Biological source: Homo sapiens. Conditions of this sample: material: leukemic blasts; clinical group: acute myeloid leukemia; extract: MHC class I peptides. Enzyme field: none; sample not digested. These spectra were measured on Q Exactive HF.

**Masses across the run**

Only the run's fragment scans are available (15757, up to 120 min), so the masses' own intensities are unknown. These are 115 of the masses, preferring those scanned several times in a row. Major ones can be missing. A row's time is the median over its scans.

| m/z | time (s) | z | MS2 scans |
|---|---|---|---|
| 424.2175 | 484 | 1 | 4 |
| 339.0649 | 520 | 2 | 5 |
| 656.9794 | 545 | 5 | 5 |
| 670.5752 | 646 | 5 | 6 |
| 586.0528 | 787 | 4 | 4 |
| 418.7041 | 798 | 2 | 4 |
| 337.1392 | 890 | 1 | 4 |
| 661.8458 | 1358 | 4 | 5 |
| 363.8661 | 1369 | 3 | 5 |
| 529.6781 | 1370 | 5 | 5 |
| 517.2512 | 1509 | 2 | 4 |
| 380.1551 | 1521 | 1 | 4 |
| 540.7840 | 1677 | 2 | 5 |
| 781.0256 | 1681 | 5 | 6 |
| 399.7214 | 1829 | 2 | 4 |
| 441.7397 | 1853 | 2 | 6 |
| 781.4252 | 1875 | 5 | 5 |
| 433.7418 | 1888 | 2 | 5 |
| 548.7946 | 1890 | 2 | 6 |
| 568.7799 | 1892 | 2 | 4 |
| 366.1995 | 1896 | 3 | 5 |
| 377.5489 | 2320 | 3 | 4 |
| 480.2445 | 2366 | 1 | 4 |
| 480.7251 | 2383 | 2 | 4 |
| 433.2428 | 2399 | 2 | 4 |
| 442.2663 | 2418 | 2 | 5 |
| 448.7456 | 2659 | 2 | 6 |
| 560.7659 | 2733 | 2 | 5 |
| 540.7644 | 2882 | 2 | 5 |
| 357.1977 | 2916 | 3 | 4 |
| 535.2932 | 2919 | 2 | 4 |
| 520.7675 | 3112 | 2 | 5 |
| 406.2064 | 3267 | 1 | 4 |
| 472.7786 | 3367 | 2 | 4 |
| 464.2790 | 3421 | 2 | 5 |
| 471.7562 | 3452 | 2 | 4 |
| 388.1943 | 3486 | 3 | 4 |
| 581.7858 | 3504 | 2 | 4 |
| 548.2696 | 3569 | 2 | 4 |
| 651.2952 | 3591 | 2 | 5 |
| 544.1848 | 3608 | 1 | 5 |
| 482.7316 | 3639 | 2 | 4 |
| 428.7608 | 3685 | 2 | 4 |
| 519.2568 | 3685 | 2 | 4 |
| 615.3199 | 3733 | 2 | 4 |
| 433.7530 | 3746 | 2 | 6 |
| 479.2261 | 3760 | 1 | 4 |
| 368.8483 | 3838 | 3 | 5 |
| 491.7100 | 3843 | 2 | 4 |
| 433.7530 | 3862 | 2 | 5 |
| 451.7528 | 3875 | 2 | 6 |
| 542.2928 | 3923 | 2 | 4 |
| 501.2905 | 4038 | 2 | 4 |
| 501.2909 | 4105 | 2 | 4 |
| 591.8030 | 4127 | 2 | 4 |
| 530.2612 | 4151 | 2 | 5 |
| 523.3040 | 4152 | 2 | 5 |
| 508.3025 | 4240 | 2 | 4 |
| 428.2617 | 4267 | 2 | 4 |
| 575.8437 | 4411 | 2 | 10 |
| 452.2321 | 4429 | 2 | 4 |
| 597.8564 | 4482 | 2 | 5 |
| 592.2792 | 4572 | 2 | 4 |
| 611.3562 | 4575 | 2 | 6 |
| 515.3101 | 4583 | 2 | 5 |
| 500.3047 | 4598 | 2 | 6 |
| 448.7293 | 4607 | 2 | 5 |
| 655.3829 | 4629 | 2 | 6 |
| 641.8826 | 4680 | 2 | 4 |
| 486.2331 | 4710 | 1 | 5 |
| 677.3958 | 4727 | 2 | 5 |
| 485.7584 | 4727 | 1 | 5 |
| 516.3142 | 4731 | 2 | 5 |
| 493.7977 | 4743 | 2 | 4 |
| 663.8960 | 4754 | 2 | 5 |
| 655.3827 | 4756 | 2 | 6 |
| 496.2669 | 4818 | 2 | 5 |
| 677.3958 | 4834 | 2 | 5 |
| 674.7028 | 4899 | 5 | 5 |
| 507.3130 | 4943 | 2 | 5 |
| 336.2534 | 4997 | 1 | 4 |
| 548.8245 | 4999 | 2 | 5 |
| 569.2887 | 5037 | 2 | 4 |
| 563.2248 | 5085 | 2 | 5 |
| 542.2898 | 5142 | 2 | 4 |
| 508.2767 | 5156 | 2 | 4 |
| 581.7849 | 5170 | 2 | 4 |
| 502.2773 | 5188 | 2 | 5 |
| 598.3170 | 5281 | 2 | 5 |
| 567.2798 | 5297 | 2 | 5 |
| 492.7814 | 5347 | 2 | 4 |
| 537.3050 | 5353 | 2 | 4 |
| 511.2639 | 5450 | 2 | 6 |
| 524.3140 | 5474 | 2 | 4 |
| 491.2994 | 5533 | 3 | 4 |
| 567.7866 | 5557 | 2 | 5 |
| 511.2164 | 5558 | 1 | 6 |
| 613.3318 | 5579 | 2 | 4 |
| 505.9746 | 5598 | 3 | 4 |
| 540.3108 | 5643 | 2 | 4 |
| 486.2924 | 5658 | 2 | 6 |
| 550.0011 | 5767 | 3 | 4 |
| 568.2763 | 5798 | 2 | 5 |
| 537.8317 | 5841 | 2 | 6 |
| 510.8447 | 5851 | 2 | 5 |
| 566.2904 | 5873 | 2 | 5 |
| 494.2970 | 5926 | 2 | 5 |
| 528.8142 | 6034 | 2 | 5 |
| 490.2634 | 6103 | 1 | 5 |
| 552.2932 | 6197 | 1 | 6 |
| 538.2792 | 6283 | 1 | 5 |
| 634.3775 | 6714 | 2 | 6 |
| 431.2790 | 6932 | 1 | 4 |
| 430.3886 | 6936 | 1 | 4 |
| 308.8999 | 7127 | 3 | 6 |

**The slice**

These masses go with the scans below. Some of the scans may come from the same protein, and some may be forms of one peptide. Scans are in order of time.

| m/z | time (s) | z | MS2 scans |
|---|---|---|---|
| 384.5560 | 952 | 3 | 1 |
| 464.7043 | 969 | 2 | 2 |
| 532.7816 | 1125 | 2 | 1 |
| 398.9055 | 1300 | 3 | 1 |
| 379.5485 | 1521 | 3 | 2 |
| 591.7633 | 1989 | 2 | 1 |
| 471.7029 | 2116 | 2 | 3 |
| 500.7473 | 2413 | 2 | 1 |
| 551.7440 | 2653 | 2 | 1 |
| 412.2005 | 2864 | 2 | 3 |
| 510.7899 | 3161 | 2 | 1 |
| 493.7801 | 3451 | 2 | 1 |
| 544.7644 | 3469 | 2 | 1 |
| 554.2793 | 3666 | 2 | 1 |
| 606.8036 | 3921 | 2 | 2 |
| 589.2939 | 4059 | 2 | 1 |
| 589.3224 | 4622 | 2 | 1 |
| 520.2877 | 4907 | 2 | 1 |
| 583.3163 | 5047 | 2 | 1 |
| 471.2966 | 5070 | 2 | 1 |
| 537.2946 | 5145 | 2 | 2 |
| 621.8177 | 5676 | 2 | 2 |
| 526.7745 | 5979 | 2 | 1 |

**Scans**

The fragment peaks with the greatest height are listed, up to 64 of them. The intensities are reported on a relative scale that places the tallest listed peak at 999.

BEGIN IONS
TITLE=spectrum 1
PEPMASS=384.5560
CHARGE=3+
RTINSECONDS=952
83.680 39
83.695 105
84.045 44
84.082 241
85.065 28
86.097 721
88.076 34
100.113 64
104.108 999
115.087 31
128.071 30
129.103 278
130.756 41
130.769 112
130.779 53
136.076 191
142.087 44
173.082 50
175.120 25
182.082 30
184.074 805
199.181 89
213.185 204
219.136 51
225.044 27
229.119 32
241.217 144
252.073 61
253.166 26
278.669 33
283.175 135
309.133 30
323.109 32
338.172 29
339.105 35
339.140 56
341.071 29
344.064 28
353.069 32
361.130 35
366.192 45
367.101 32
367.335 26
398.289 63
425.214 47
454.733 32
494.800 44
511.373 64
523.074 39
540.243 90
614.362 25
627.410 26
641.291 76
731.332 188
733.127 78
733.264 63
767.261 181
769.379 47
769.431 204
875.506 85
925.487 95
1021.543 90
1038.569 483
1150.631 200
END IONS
Peptide candidates:
1. LIRKTDRSY [confident]
Protein: Sortilin-related receptor (SORL1, Q92673)
Fragment annotation: 84.082 immonium K-17, 86.097 immonium L/I, 136.076 immonium Y, 182.082 y1, 199.181 a2, 398.289 internal IRK, 425.214 y3, 454.733 y7-17^2+, 511.373 b4, 540.243 y4, 641.291 y5, 769.379 y6, 925.487 y7, 1021.543 y8-17, 1038.569 y8

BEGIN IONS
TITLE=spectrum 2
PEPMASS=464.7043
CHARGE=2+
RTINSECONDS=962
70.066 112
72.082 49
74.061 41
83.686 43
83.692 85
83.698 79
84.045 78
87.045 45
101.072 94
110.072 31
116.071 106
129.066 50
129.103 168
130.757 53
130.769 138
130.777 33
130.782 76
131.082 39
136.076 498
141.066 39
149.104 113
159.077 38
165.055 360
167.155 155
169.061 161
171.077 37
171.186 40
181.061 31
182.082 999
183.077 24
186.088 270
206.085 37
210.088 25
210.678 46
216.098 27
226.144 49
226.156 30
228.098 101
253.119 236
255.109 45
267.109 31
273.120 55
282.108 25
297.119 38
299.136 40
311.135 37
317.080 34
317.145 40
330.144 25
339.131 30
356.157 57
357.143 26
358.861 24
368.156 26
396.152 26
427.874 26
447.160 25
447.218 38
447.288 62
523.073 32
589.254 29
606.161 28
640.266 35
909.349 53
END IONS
Peptide candidates:
1. GQSTQSSAY [confident]
Protein: YTH domain-containing family protein 3 (YTHDF3, Q7Z739)
Fragment annotation: 74.061 immonium T, 84.045 immonium Q-17, 101.072 immonium Q, 131.082 internal SA-28, 136.076 immonium Y, 141.066 internal SA-18, 159.077 internal SA, 169.061 b2-17, 182.082 y1, 186.088 b2, 216.098 internal QS, 253.119 y2, 255.109 b3-18, 273.120 b3, 299.136 internal QST-18, 317.145 internal QST, 356.157 b4-18, 357.143 b4-17, 589.254 b6

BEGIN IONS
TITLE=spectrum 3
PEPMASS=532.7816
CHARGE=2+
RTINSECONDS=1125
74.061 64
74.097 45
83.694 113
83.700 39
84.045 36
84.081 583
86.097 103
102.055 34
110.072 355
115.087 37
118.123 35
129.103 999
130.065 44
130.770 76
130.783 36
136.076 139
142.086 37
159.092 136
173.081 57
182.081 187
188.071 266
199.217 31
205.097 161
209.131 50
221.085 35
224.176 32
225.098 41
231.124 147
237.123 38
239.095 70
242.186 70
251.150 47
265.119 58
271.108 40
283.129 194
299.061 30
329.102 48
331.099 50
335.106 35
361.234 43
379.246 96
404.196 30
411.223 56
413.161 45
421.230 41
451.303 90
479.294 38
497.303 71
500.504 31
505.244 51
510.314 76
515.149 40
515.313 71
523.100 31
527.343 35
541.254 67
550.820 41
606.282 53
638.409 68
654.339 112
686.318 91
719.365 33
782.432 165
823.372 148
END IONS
Peptide candidates:
1. KLHSGMKTY [confident]
Protein: Zinc finger and BTB domain-containing protein 16 (ZBTB16, Q05516)
Fragment annotation: 74.061 immonium T, 84.081 immonium K-17, 86.097 immonium L/I, 110.072 immonium H, 136.076 immonium Y, 182.081 y1, 224.176 b2-18, 242.186 b2, 265.119 y2-18, 283.129 y2, 361.234 b3-18, 379.246 b3, 404.196 internal SGMK, 411.223 y3, 413.161 internal HSGM, 654.339 b6, 686.318 y6, 782.432 b7, 823.372 y7

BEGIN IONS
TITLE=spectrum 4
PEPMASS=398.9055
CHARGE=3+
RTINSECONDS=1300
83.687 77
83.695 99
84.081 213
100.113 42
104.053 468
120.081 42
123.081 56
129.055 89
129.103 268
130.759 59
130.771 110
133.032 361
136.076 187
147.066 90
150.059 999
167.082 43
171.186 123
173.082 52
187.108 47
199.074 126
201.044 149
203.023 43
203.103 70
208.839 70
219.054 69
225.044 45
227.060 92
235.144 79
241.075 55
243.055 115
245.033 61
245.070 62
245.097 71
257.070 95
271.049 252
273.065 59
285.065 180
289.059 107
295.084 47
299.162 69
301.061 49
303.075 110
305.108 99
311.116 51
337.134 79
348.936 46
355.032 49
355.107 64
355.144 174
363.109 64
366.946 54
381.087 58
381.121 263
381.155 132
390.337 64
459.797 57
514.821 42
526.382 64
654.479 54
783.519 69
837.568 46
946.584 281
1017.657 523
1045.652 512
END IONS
Peptide candidates:
1. RLKKKEYVM [confident]
Protein: CREB/ATF bZIP transcription factor (CREBZF, Q9NS37)
Fragment annotation: 84.081 immonium K-17, 104.053 immonium M, 136.076 immonium Y, 150.059 y1, 514.821 b8-17^2+, 526.382 b4, 654.479 b5, 783.519 b6, 946.584 b7, 1017.657 a8, 1045.652 b8

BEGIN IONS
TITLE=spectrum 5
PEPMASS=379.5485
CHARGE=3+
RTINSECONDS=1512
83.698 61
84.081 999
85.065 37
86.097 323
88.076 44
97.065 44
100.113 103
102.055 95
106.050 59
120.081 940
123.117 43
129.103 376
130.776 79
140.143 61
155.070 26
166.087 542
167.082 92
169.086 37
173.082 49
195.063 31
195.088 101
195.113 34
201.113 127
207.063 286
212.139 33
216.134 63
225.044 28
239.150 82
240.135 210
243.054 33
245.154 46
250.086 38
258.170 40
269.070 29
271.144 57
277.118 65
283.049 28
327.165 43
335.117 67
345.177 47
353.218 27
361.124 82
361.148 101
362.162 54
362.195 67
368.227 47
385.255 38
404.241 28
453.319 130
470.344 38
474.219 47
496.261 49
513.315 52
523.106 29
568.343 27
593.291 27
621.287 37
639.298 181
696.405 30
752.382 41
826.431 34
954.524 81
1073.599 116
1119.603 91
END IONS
Peptide candidates:
1. KQKISKEEF [probable]
Protein: Transcriptional adapter 1 (TADA1, Q96BN2)
Fragment annotation: 84.081 immonium K-17, 86.097 immonium L/I, 102.055 immonium E, 120.081 b2-18^2+, 166.087 y1, 239.150 b2-18, 240.135 b2-17, 277.118 y2-18, 327.165 internal SKE-18, 345.177 internal SKE, 368.227 b3-17, 385.255 b3, 474.219 internal SKEE, 496.261 y8-17^2+, 568.343 b5-17, 621.287 y5-18, 639.298 y5, 752.382 y6, 954.524 b8-17

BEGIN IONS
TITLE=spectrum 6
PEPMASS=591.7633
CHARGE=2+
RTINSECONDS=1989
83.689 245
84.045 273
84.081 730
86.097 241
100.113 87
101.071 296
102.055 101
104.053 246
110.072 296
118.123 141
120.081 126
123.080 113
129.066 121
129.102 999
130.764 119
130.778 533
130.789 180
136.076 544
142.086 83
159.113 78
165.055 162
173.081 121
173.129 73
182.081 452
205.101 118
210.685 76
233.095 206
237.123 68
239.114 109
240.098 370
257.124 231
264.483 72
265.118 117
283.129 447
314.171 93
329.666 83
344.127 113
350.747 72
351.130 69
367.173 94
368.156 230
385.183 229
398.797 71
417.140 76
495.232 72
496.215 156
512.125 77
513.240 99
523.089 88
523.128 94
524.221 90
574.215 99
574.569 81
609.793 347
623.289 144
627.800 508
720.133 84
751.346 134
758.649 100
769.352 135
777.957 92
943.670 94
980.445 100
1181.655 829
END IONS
Peptide candidates:
1. QQQQQQMTY [confident]
Protein: Transcriptional regulator ATRX (ATRX, P46100)
Fragment annotation: 84.045 immonium Q-17, 101.071 a1, 104.053 immonium M, 136.076 immonium Y, 182.081 y1, 239.114 b2-18, 240.098 b2-17, 257.124 b2, 265.118 y2-18, 283.129 y2, 367.173 b3-18, 368.156 b3-17, 385.183 b3, 495.232 b4-18, 496.215 b4-17, 513.240 b4, 524.221 y4-18, 623.289 b5-18, 751.346 b6-18, 769.352 b6

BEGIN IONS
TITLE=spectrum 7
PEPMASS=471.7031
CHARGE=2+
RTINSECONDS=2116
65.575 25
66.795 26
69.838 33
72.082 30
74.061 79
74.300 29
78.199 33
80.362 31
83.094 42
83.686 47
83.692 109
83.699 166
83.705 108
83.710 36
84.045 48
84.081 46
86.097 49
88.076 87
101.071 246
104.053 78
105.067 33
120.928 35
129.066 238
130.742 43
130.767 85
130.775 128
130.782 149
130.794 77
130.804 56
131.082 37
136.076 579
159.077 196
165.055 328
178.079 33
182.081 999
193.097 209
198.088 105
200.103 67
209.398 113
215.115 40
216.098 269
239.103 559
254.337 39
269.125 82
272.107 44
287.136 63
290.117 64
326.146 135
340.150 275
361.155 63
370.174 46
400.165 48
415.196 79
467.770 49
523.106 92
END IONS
Peptide candidates:
1. GASQAGMTGY [confident]
Protein: Transgelin-2 (TAGLN2, P37802) (or a close relative)
Fragment annotation: 74.061 immonium T, 84.045 immonium Q-17, 101.071 a2, 104.053 immonium M, 129.066 b2, 131.082 internal AS-28, 136.076 immonium Y, 159.077 internal AS, 182.081 y1, 198.088 b3-18, 200.103 internal QA, 216.098 b3, 239.103 y2, 269.125 internal ASQ-18, 272.107 internal GMT-18, 287.136 internal ASQ, 290.117 internal GMT, 326.146 b4-18, 340.150 y3, 361.155 internal AGMT, 415.196 b5

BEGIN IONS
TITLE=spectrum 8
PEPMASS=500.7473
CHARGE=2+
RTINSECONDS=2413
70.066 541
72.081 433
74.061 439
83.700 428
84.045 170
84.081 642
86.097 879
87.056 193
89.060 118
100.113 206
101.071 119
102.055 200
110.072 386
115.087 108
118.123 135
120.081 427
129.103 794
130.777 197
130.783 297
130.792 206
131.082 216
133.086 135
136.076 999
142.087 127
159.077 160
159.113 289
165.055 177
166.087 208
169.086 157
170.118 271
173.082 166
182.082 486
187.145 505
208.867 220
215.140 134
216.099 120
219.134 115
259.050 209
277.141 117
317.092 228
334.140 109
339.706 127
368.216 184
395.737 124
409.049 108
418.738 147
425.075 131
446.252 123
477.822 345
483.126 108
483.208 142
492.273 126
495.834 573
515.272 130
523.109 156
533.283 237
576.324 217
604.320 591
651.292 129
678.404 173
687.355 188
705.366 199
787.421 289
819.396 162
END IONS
Peptide candidates:
1. RAFASATNY [confident]
Protein: Zinc finger protein 143 (ZNF143, P52747)
Fragment annotation: 74.061 immonium T, 87.056 immonium N, 120.081 immonium F, 136.076 immonium Y, 182.082 y1, 446.252 b4, 515.272 b5-18, 533.283 b5, 576.324 a6, 604.320 b6, 687.355 b7-18, 705.366 b7

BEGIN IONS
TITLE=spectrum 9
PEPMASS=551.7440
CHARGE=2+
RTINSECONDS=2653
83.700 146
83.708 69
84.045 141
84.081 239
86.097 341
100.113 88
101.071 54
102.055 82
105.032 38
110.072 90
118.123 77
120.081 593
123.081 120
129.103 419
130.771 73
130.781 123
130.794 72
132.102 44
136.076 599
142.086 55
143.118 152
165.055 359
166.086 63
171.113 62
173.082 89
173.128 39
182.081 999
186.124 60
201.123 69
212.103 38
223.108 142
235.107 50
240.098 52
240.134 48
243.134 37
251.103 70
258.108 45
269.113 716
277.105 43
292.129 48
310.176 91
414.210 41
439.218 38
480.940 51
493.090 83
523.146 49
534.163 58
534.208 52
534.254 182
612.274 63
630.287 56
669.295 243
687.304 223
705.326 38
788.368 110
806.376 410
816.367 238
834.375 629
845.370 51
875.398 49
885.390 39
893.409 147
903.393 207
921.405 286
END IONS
Peptide candidates:
1. EQRESGFSY [confident]
Protein: Nuclear pore complex protein Nup153 (NUP153, P49790)
Fragment annotation: 84.045 immonium E-18, 101.071 immonium Q, 102.055 a1, 120.081 immonium F, 136.076 immonium Y, 182.081 y1, 235.107 internal FS, 240.098 b2-18, 251.103 y2-18, 258.108 b2, 269.113 y2, 292.129 internal SGF, 414.210 b3, 612.274 b5-18, 630.287 b5, 669.295 b6-18, 687.304 b6, 806.376 a7, 816.367 b7-18, 834.375 b7, 845.370 y7, 893.409 a8, 903.393 b8-18, 921.405 b8

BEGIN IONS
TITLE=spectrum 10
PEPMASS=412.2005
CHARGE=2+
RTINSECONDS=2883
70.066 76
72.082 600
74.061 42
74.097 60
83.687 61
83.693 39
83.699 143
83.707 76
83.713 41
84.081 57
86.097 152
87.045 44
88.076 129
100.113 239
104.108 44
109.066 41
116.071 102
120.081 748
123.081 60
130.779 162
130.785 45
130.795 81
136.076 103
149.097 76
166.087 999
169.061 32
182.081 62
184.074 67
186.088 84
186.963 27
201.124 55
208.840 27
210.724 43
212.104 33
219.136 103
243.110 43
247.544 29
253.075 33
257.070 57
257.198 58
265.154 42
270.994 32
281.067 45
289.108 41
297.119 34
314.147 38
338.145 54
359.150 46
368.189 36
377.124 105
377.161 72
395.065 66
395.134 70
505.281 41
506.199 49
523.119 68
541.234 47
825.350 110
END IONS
Peptide candidates:
1. GQGASGTVF [confident]
Protein: Serine/threonine-protein kinase PAK 2 (PAK2, Q13177)
Fragment annotation: 72.082 immonium V, 74.061 immonium T, 120.081 immonium F, 166.087 y1, 169.061 b2-17, 186.088 b2, 201.124 internal TV, 243.110 b3, 265.154 y2, 297.119 b4-17, 314.147 b4, 541.234 b7-18

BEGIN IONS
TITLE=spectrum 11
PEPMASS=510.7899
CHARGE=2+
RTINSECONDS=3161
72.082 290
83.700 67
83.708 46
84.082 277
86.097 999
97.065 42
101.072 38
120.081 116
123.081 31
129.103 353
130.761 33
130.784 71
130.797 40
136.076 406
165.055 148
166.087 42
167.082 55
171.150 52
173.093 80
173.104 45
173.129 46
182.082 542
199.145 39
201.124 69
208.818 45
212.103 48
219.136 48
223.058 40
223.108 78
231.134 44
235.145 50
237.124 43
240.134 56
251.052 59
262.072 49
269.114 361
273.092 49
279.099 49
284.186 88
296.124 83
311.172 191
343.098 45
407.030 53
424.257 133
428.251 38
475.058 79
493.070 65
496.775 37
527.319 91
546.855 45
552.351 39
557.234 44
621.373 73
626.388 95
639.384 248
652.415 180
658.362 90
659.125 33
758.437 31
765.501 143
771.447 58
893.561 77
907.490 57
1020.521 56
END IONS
Peptide candidates:
1. ISKPNVISY [confident]
Protein: Zinc finger protein 566 (ZNF566, Q969W8)
Fragment annotation: 72.082 immonium V, 84.082 immonium K-17, 86.097 immonium L/I, 136.076 immonium Y, 173.129 a2, 182.082 y1, 201.124 b2, 212.103 internal PN, 269.114 y2, 311.172 internal PNV, 424.257 internal PNVI, 621.373 b6-18, 639.384 b6, 907.490 y8

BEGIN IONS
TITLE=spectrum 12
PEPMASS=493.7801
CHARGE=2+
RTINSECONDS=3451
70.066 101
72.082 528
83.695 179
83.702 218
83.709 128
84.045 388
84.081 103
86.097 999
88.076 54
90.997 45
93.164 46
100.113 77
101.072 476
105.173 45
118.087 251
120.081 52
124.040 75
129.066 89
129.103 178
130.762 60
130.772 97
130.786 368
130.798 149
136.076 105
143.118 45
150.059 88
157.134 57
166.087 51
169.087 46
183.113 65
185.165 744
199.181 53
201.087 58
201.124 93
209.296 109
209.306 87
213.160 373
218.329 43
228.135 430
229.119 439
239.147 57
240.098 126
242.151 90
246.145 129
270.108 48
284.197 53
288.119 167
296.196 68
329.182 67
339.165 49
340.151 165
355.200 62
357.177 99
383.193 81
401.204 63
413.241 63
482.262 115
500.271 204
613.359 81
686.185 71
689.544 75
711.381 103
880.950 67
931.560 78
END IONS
Peptide candidates:
1. IVAESLQQV [probable]
Protein: Signal transducer and activator of transcription 1-alpha/beta (STAT1, P42224)
Fragment annotation: 72.082 immonium V, 84.045 immonium E-18, 86.097 immonium L/I, 101.072 immonium Q, 118.087 y1, 183.113 internal SL-18, 185.165 a2, 201.087 internal AE, 201.124 internal SL, 213.160 b2, 228.135 y2-18, 229.119 y2-17, 242.151 internal LQ, 246.145 y2, 270.108 internal AES-18, 284.197 b3, 288.119 internal AES, 329.182 internal SLQ, 357.177 y3-17, 401.204 internal AESL, 413.241 b4, 482.262 b5-18, 500.271 b5, 613.359 b6

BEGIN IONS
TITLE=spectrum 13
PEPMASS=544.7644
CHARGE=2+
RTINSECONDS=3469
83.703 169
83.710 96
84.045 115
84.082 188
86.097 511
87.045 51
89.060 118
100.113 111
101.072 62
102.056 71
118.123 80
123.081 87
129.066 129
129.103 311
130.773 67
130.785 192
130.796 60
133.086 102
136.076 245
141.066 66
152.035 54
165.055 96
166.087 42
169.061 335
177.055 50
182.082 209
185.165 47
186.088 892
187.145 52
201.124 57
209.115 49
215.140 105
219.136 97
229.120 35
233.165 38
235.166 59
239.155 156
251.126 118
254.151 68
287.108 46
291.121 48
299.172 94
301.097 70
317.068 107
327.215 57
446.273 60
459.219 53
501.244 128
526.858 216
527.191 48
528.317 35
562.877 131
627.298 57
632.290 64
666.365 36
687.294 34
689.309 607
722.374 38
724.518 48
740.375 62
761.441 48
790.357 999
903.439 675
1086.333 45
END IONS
Peptide candidates:
1. GQLTGMYRY [confident]
Protein: Pre-mRNA-processing-splicing factor 8 (PRPF8, Q6P2Q9)
Fragment annotation: 84.045 immonium Q-17, 86.097 immonium L/I, 101.072 immonium Q, 136.076 immonium Y, 169.061 b2-17, 182.082 y1, 186.088 b2, 187.145 internal LT-28, 215.140 internal LT, 299.172 b3, 501.244 y3, 632.290 y4, 689.309 y5, 790.357 y6, 903.439 y7

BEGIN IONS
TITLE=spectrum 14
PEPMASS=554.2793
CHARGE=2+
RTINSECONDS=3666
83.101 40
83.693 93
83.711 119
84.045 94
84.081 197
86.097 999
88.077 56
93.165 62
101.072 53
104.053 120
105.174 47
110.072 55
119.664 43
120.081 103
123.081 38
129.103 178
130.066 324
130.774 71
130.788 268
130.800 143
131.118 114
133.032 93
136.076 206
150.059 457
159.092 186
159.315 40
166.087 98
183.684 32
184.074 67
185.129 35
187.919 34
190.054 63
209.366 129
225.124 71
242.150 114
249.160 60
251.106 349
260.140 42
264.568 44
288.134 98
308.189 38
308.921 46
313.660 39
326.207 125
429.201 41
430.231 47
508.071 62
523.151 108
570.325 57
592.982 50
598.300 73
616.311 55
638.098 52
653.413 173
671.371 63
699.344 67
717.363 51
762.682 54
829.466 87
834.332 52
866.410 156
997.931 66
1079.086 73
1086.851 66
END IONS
Peptide candidates:
1. IQKEATWTM [confident]
Protein: Importin subunit alpha-1 (KPNA2, P52292)
Fragment annotation: 84.045 immonium E-18, 84.081 immonium K-17, 86.097 immonium L/I, 101.072 immonium Q, 104.053 immonium M, 150.059 y1, 159.092 immonium W, 225.124 b2-17, 242.150 b2, 251.106 y2, 430.231 internal KEAT, 570.325 b5, 671.371 b6, 866.410 y7

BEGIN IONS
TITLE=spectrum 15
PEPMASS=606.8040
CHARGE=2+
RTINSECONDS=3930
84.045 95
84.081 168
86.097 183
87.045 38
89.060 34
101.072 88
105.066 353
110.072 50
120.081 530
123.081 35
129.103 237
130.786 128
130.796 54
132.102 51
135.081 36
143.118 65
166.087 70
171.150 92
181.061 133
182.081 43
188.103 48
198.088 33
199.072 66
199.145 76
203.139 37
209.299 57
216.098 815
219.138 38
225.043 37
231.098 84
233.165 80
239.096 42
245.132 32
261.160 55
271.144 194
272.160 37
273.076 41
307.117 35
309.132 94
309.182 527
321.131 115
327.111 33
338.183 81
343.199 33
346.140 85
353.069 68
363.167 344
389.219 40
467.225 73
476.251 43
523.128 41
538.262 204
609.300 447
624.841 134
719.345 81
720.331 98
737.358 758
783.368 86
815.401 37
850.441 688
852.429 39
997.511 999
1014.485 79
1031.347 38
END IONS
Peptide candidates:
1. SQFLQAAERY [confident]
Protein: Transgelin-2 (TAGLN2, P37802)
Fragment annotation: 84.045 immonium E-18, 86.097 immonium L/I, 101.072 immonium Q, 120.081 immonium F, 182.081 y1, 188.103 a2, 198.088 b2-18, 199.072 b2-17, 216.098 b2, 233.165 internal FL-28, 261.160 internal FL, 338.183 y2, 346.140 b3-17, 363.167 b3, 389.219 internal QFL, 467.225 y3, 476.251 b4, 538.262 y4, 609.300 y5, 719.345 y6-18, 720.331 y6-17, 737.358 y6, 850.441 y7, 997.511 y8

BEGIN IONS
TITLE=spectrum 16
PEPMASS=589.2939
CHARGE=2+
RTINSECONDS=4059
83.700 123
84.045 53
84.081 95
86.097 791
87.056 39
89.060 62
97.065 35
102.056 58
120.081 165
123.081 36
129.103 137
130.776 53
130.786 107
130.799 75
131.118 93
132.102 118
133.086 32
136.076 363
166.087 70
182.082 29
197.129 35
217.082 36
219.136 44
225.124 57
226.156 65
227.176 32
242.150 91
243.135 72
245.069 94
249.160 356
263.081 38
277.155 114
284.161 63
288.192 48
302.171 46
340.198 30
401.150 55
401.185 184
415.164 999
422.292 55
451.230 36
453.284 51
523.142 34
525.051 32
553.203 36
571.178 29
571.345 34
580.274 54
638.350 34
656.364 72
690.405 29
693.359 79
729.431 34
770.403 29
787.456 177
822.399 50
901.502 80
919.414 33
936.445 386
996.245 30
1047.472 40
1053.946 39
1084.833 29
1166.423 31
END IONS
Peptide candidates:
1. IQNELEREF [confident]
Protein: DNA-directed RNA polymerase II subunit RPB1 (POLR2A, P24928)
Fragment annotation: 84.045 immonium E-18, 86.097 immonium L/I, 87.056 immonium N, 102.056 immonium E, 120.081 immonium F, 166.087 y1, 225.124 b2-17, 242.150 b2, 451.230 y3, 580.274 y4, 693.359 y5, 822.399 y6, 919.414 y7-17, 936.445 y7, 1047.472 y8-17

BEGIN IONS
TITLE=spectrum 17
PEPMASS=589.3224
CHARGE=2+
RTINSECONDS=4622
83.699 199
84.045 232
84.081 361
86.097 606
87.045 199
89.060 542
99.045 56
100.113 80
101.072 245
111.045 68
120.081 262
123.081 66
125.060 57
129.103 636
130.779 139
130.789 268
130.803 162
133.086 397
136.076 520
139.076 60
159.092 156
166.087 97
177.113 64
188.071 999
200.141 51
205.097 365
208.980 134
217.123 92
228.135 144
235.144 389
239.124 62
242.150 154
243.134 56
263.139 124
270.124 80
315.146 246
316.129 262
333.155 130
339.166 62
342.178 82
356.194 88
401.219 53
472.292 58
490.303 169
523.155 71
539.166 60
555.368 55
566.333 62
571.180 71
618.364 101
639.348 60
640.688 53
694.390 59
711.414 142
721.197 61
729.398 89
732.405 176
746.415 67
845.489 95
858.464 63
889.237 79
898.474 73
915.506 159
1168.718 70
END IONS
Peptide candidates:
1. VYKVQNLQW [confident]
Protein: Sortilin-related receptor (SORL1, Q92673)
Fragment annotation: 84.045 immonium Q-17, 84.081 immonium K-17, 86.097 immonium L/I, 101.072 immonium Q, 136.076 immonium Y, 159.092 immonium W, 205.097 y1, 235.144 a2, 263.139 b2, 315.146 y2-18, 316.129 y2-17, 333.155 y2, 342.178 internal VQN, 356.194 internal QNL, 472.292 b4-18, 490.303 b4, 618.364 b5, 732.405 b6, 845.489 b7, 898.474 y7-17, 915.506 y7

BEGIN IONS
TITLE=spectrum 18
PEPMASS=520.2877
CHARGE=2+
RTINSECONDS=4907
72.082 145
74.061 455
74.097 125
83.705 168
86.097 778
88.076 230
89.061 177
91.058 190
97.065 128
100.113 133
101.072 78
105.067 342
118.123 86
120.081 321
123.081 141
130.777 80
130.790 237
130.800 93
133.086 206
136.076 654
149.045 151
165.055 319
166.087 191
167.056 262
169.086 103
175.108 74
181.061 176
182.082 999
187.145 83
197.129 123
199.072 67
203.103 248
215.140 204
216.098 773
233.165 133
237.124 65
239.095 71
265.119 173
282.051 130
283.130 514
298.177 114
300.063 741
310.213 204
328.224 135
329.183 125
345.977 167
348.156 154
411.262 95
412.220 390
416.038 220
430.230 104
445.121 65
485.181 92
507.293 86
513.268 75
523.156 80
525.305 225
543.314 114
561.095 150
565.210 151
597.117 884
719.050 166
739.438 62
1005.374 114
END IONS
Peptide candidates:
1. SQITILTTY [confident]
Protein: NFX1-type zinc finger-containing protein 1 (ZNFX1, Q9P2E3)
Fragment annotation: 74.061 immonium T, 86.097 immonium L/I, 101.072 immonium Q, 136.076 immonium Y, 182.082 y1, 199.072 b2-17, 216.098 b2, 265.119 y2-18, 283.130 y2, 310.213 internal ITI-18, 328.224 internal ITI, 329.183 b3, 412.220 b4-18, 430.230 b4, 525.305 b5-18, 543.314 b5, 739.438 b7-18

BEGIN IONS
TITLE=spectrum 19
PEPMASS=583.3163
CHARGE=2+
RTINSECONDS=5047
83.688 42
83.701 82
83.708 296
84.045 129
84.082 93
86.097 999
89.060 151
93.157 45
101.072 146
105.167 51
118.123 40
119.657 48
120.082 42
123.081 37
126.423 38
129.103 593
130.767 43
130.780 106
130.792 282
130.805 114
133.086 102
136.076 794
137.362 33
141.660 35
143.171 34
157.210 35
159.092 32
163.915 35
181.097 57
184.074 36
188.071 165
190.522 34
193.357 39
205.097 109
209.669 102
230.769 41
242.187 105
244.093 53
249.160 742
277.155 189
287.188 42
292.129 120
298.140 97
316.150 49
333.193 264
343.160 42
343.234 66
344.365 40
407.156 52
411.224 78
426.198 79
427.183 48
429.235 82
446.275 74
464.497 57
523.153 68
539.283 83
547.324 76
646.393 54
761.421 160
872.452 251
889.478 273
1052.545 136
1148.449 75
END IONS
Peptide candidates:
1. IYQDVTLKW [confident]
Protein: Protein PTHB1 (BBS9, Q3SYG4)
Fragment annotation: 84.045 immonium Q-17, 84.082 immonium K-17, 86.097 immonium L/I, 101.072 immonium Q, 136.076 immonium Y, 159.092 immonium W, 205.097 y1, 242.187 internal LK, 244.093 internal QD, 249.160 a2, 277.155 b2, 292.129 internal YQ, 298.140 internal DVT-18, 316.150 internal DVT, 333.193 y2, 343.160 internal QDV, 343.234 internal TLK, 407.156 internal YQD, 429.235 internal DVTL, 446.275 y3, 547.324 y4, 646.393 y5, 761.421 y6, 872.452 y7-17, 889.478 y7, 1052.545 y8

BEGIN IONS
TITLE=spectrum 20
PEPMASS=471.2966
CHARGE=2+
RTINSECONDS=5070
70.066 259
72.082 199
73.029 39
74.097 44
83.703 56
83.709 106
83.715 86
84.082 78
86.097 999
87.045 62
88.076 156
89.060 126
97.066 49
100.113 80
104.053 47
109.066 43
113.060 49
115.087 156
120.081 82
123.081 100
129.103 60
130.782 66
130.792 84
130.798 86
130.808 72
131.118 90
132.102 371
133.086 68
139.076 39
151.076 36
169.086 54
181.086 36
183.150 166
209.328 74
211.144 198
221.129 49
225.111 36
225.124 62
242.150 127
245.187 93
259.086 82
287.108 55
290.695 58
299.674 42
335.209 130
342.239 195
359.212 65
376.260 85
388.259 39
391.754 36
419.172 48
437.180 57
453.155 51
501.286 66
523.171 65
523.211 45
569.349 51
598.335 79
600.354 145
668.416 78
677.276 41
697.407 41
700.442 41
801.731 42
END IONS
Peptide candidates:
1. LQKMVPLL [confident]
Protein: Junction plakoglobin (JUP, P14923)
Fragment annotation: 70.066 immonium P, 72.082 immonium V, 84.082 immonium K-17, 86.097 immonium L/I, 104.053 immonium M, 132.102 y1, 183.150 internal PL-28, 211.144 internal PL, 225.124 b2-17, 242.150 b2, 245.187 y2, 342.239 y3, 359.212 internal KMV, 501.286 b4, 600.354 b5, 697.407 b6, 700.442 y6

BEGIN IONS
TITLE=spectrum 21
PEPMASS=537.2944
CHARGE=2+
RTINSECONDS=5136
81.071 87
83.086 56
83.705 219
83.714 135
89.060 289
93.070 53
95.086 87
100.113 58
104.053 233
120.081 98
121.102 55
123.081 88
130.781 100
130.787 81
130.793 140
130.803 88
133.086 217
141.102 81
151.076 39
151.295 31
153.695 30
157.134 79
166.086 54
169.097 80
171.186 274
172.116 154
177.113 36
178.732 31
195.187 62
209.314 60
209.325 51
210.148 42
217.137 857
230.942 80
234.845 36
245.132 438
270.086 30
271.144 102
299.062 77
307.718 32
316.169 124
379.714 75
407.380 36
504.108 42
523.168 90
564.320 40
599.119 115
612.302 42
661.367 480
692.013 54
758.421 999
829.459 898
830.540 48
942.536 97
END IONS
Peptide candidates:
1. MLAPPRELF [confident]
Protein: CCR4-NOT transcription complex subunit 11 (CNOT11, Q9UKZ1)
Fragment annotation: 104.053 immonium M, 120.081 immonium F, 141.102 internal AP-28, 166.086 y1, 169.097 internal AP, 217.137 a2, 245.132 b2, 316.169 b3, 379.714 y6^2+, 564.320 y4, 661.367 y5, 758.421 y6, 829.459 y7, 942.536 y8

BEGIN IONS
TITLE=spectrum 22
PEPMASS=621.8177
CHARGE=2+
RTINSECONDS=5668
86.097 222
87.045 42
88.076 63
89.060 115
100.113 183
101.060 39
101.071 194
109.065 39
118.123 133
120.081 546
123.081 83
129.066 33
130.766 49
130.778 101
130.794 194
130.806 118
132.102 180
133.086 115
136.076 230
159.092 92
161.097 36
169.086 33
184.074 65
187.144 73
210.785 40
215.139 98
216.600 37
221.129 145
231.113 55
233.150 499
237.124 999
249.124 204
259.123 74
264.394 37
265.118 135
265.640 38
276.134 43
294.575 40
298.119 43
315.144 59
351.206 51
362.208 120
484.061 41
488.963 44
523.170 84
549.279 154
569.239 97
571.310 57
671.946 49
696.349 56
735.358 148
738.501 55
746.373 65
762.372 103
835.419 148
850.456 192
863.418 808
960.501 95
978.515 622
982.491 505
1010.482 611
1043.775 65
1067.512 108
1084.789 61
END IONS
Peptide candidates:
1. TYQRWQFTL [confident]
Protein: Pre-mRNA-processing-splicing factor 8 (PRPF8, Q6P2Q9)
Fragment annotation: 86.097 immonium L/I, 101.071 immonium Q, 120.081 immonium F, 132.102 y1, 136.076 immonium Y, 159.092 immonium W, 215.139 y2-18, 221.129 internal FT-28, 231.113 internal FT-18, 233.150 y2, 237.124 a2, 249.124 internal FT, 265.118 b2, 276.134 internal QF, 315.144 internal WQ, 362.208 y3-18, 549.279 b4, 735.358 b5, 835.419 a6, 850.456 y6, 863.418 b6, 960.501 y7-18, 978.515 y7, 982.491 a7, 1010.482 b7

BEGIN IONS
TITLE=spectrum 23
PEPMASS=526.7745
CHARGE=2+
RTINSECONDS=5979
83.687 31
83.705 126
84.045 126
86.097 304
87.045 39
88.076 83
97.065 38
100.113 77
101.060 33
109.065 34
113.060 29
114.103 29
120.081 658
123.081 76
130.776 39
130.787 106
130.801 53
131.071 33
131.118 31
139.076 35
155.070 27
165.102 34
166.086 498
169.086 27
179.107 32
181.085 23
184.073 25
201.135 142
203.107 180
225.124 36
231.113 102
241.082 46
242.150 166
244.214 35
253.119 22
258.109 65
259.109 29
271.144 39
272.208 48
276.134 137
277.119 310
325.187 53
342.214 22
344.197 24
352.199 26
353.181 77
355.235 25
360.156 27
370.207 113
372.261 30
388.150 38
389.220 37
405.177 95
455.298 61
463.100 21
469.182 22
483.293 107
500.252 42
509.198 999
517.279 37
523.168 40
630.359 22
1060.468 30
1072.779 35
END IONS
Peptide candidates:
1. IQAGIFQEF [confident]
Protein: Cell cycle checkpoint protein RAD1 (RAD1, O60671)
Fragment annotation: 84.045 immonium E-18, 86.097 immonium L/I, 120.081 immonium F, 166.086 y1, 225.124 b2-17, 242.150 b2, 258.109 internal QE, 276.134 internal FQ, 277.119 y2-18, 342.214 a4, 352.199 b4-18, 353.181 b4-17, 370.207 b4, 389.220 internal IFQ, 405.177 y3-18, 455.298 a5, 483.293 b5, 630.359 b6

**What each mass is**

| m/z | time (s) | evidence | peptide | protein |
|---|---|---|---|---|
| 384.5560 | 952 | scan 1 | LIRKTDRSY | SORL1 |
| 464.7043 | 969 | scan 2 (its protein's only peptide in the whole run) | GQSTQSSAY | YTHDF3 (rests on one peptide) |
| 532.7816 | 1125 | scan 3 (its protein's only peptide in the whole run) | KLHSGMKTY | ZBTB16 (rests on one peptide) |
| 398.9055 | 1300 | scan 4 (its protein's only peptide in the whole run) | RLKKKEYVM | CREBZF (rests on one peptide) |
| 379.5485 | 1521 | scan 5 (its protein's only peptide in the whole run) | KQKISKEEF | TADA1 (rests on one peptide) |
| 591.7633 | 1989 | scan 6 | QQQQQQMTY | ATRX |
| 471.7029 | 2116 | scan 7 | GASQAGMTGY | TAGLN2 (or a close relative) |
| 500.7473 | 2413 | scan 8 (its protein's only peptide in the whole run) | RAFASATNY | ZNF143 (rests on one peptide) |
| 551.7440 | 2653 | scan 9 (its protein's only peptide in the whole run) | EQRESGFSY | NUP153 (rests on one peptide) |
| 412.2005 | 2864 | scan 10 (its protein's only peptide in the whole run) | GQGASGTVF | PAK2 (rests on one peptide) |
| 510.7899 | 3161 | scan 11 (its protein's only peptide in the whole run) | ISKPNVISY | ZNF566 (rests on one peptide) |
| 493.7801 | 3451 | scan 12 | IVAESLQQV | STAT1 |
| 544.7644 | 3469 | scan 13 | GQLTGMYRY | PRPF8 |
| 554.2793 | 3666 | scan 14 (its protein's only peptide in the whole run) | IQKEATWTM | KPNA2 (rests on one peptide) |
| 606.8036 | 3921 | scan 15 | SQFLQAAERY | TAGLN2 |
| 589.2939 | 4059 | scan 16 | IQNELEREF | POLR2A |
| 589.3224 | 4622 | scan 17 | VYKVQNLQW | SORL1 |
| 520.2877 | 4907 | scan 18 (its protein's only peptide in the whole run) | SQITILTTY | ZNFX1 (rests on one peptide) |
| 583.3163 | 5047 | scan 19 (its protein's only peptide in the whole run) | IYQDVTLKW | BBS9 (rests on one peptide) |
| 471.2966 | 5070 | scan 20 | LQKMVPLL | JUP |
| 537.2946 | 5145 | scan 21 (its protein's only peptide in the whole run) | MLAPPRELF | CNOT11 (rests on one peptide) |
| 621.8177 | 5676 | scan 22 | TYQRWQFTL | PRPF8 |
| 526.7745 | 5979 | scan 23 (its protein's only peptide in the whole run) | IQAGIFQEF | RAD1 (rests on one peptide) |

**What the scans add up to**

- Scans 1 and 17: 2 peptides of Sortilin-related receptor (SORL1, Q92673). These scans cover residues 1555-1563 and 1972-1980 of its 2214 residues.
- Scans 7 and 15: 2 peptides of Transgelin-2 (TAGLN2, P37802). These scans cover residues 94-103 and 183-192 of its 199 residues. 1 of the peptides could also come from a close relative.
- Scans 13 and 22: 2 peptides of Pre-mRNA-processing-splicing factor 8 (PRPF8, Q6P2Q9). These scans cover residues 224-232 and 586-594 of its 2335 residues.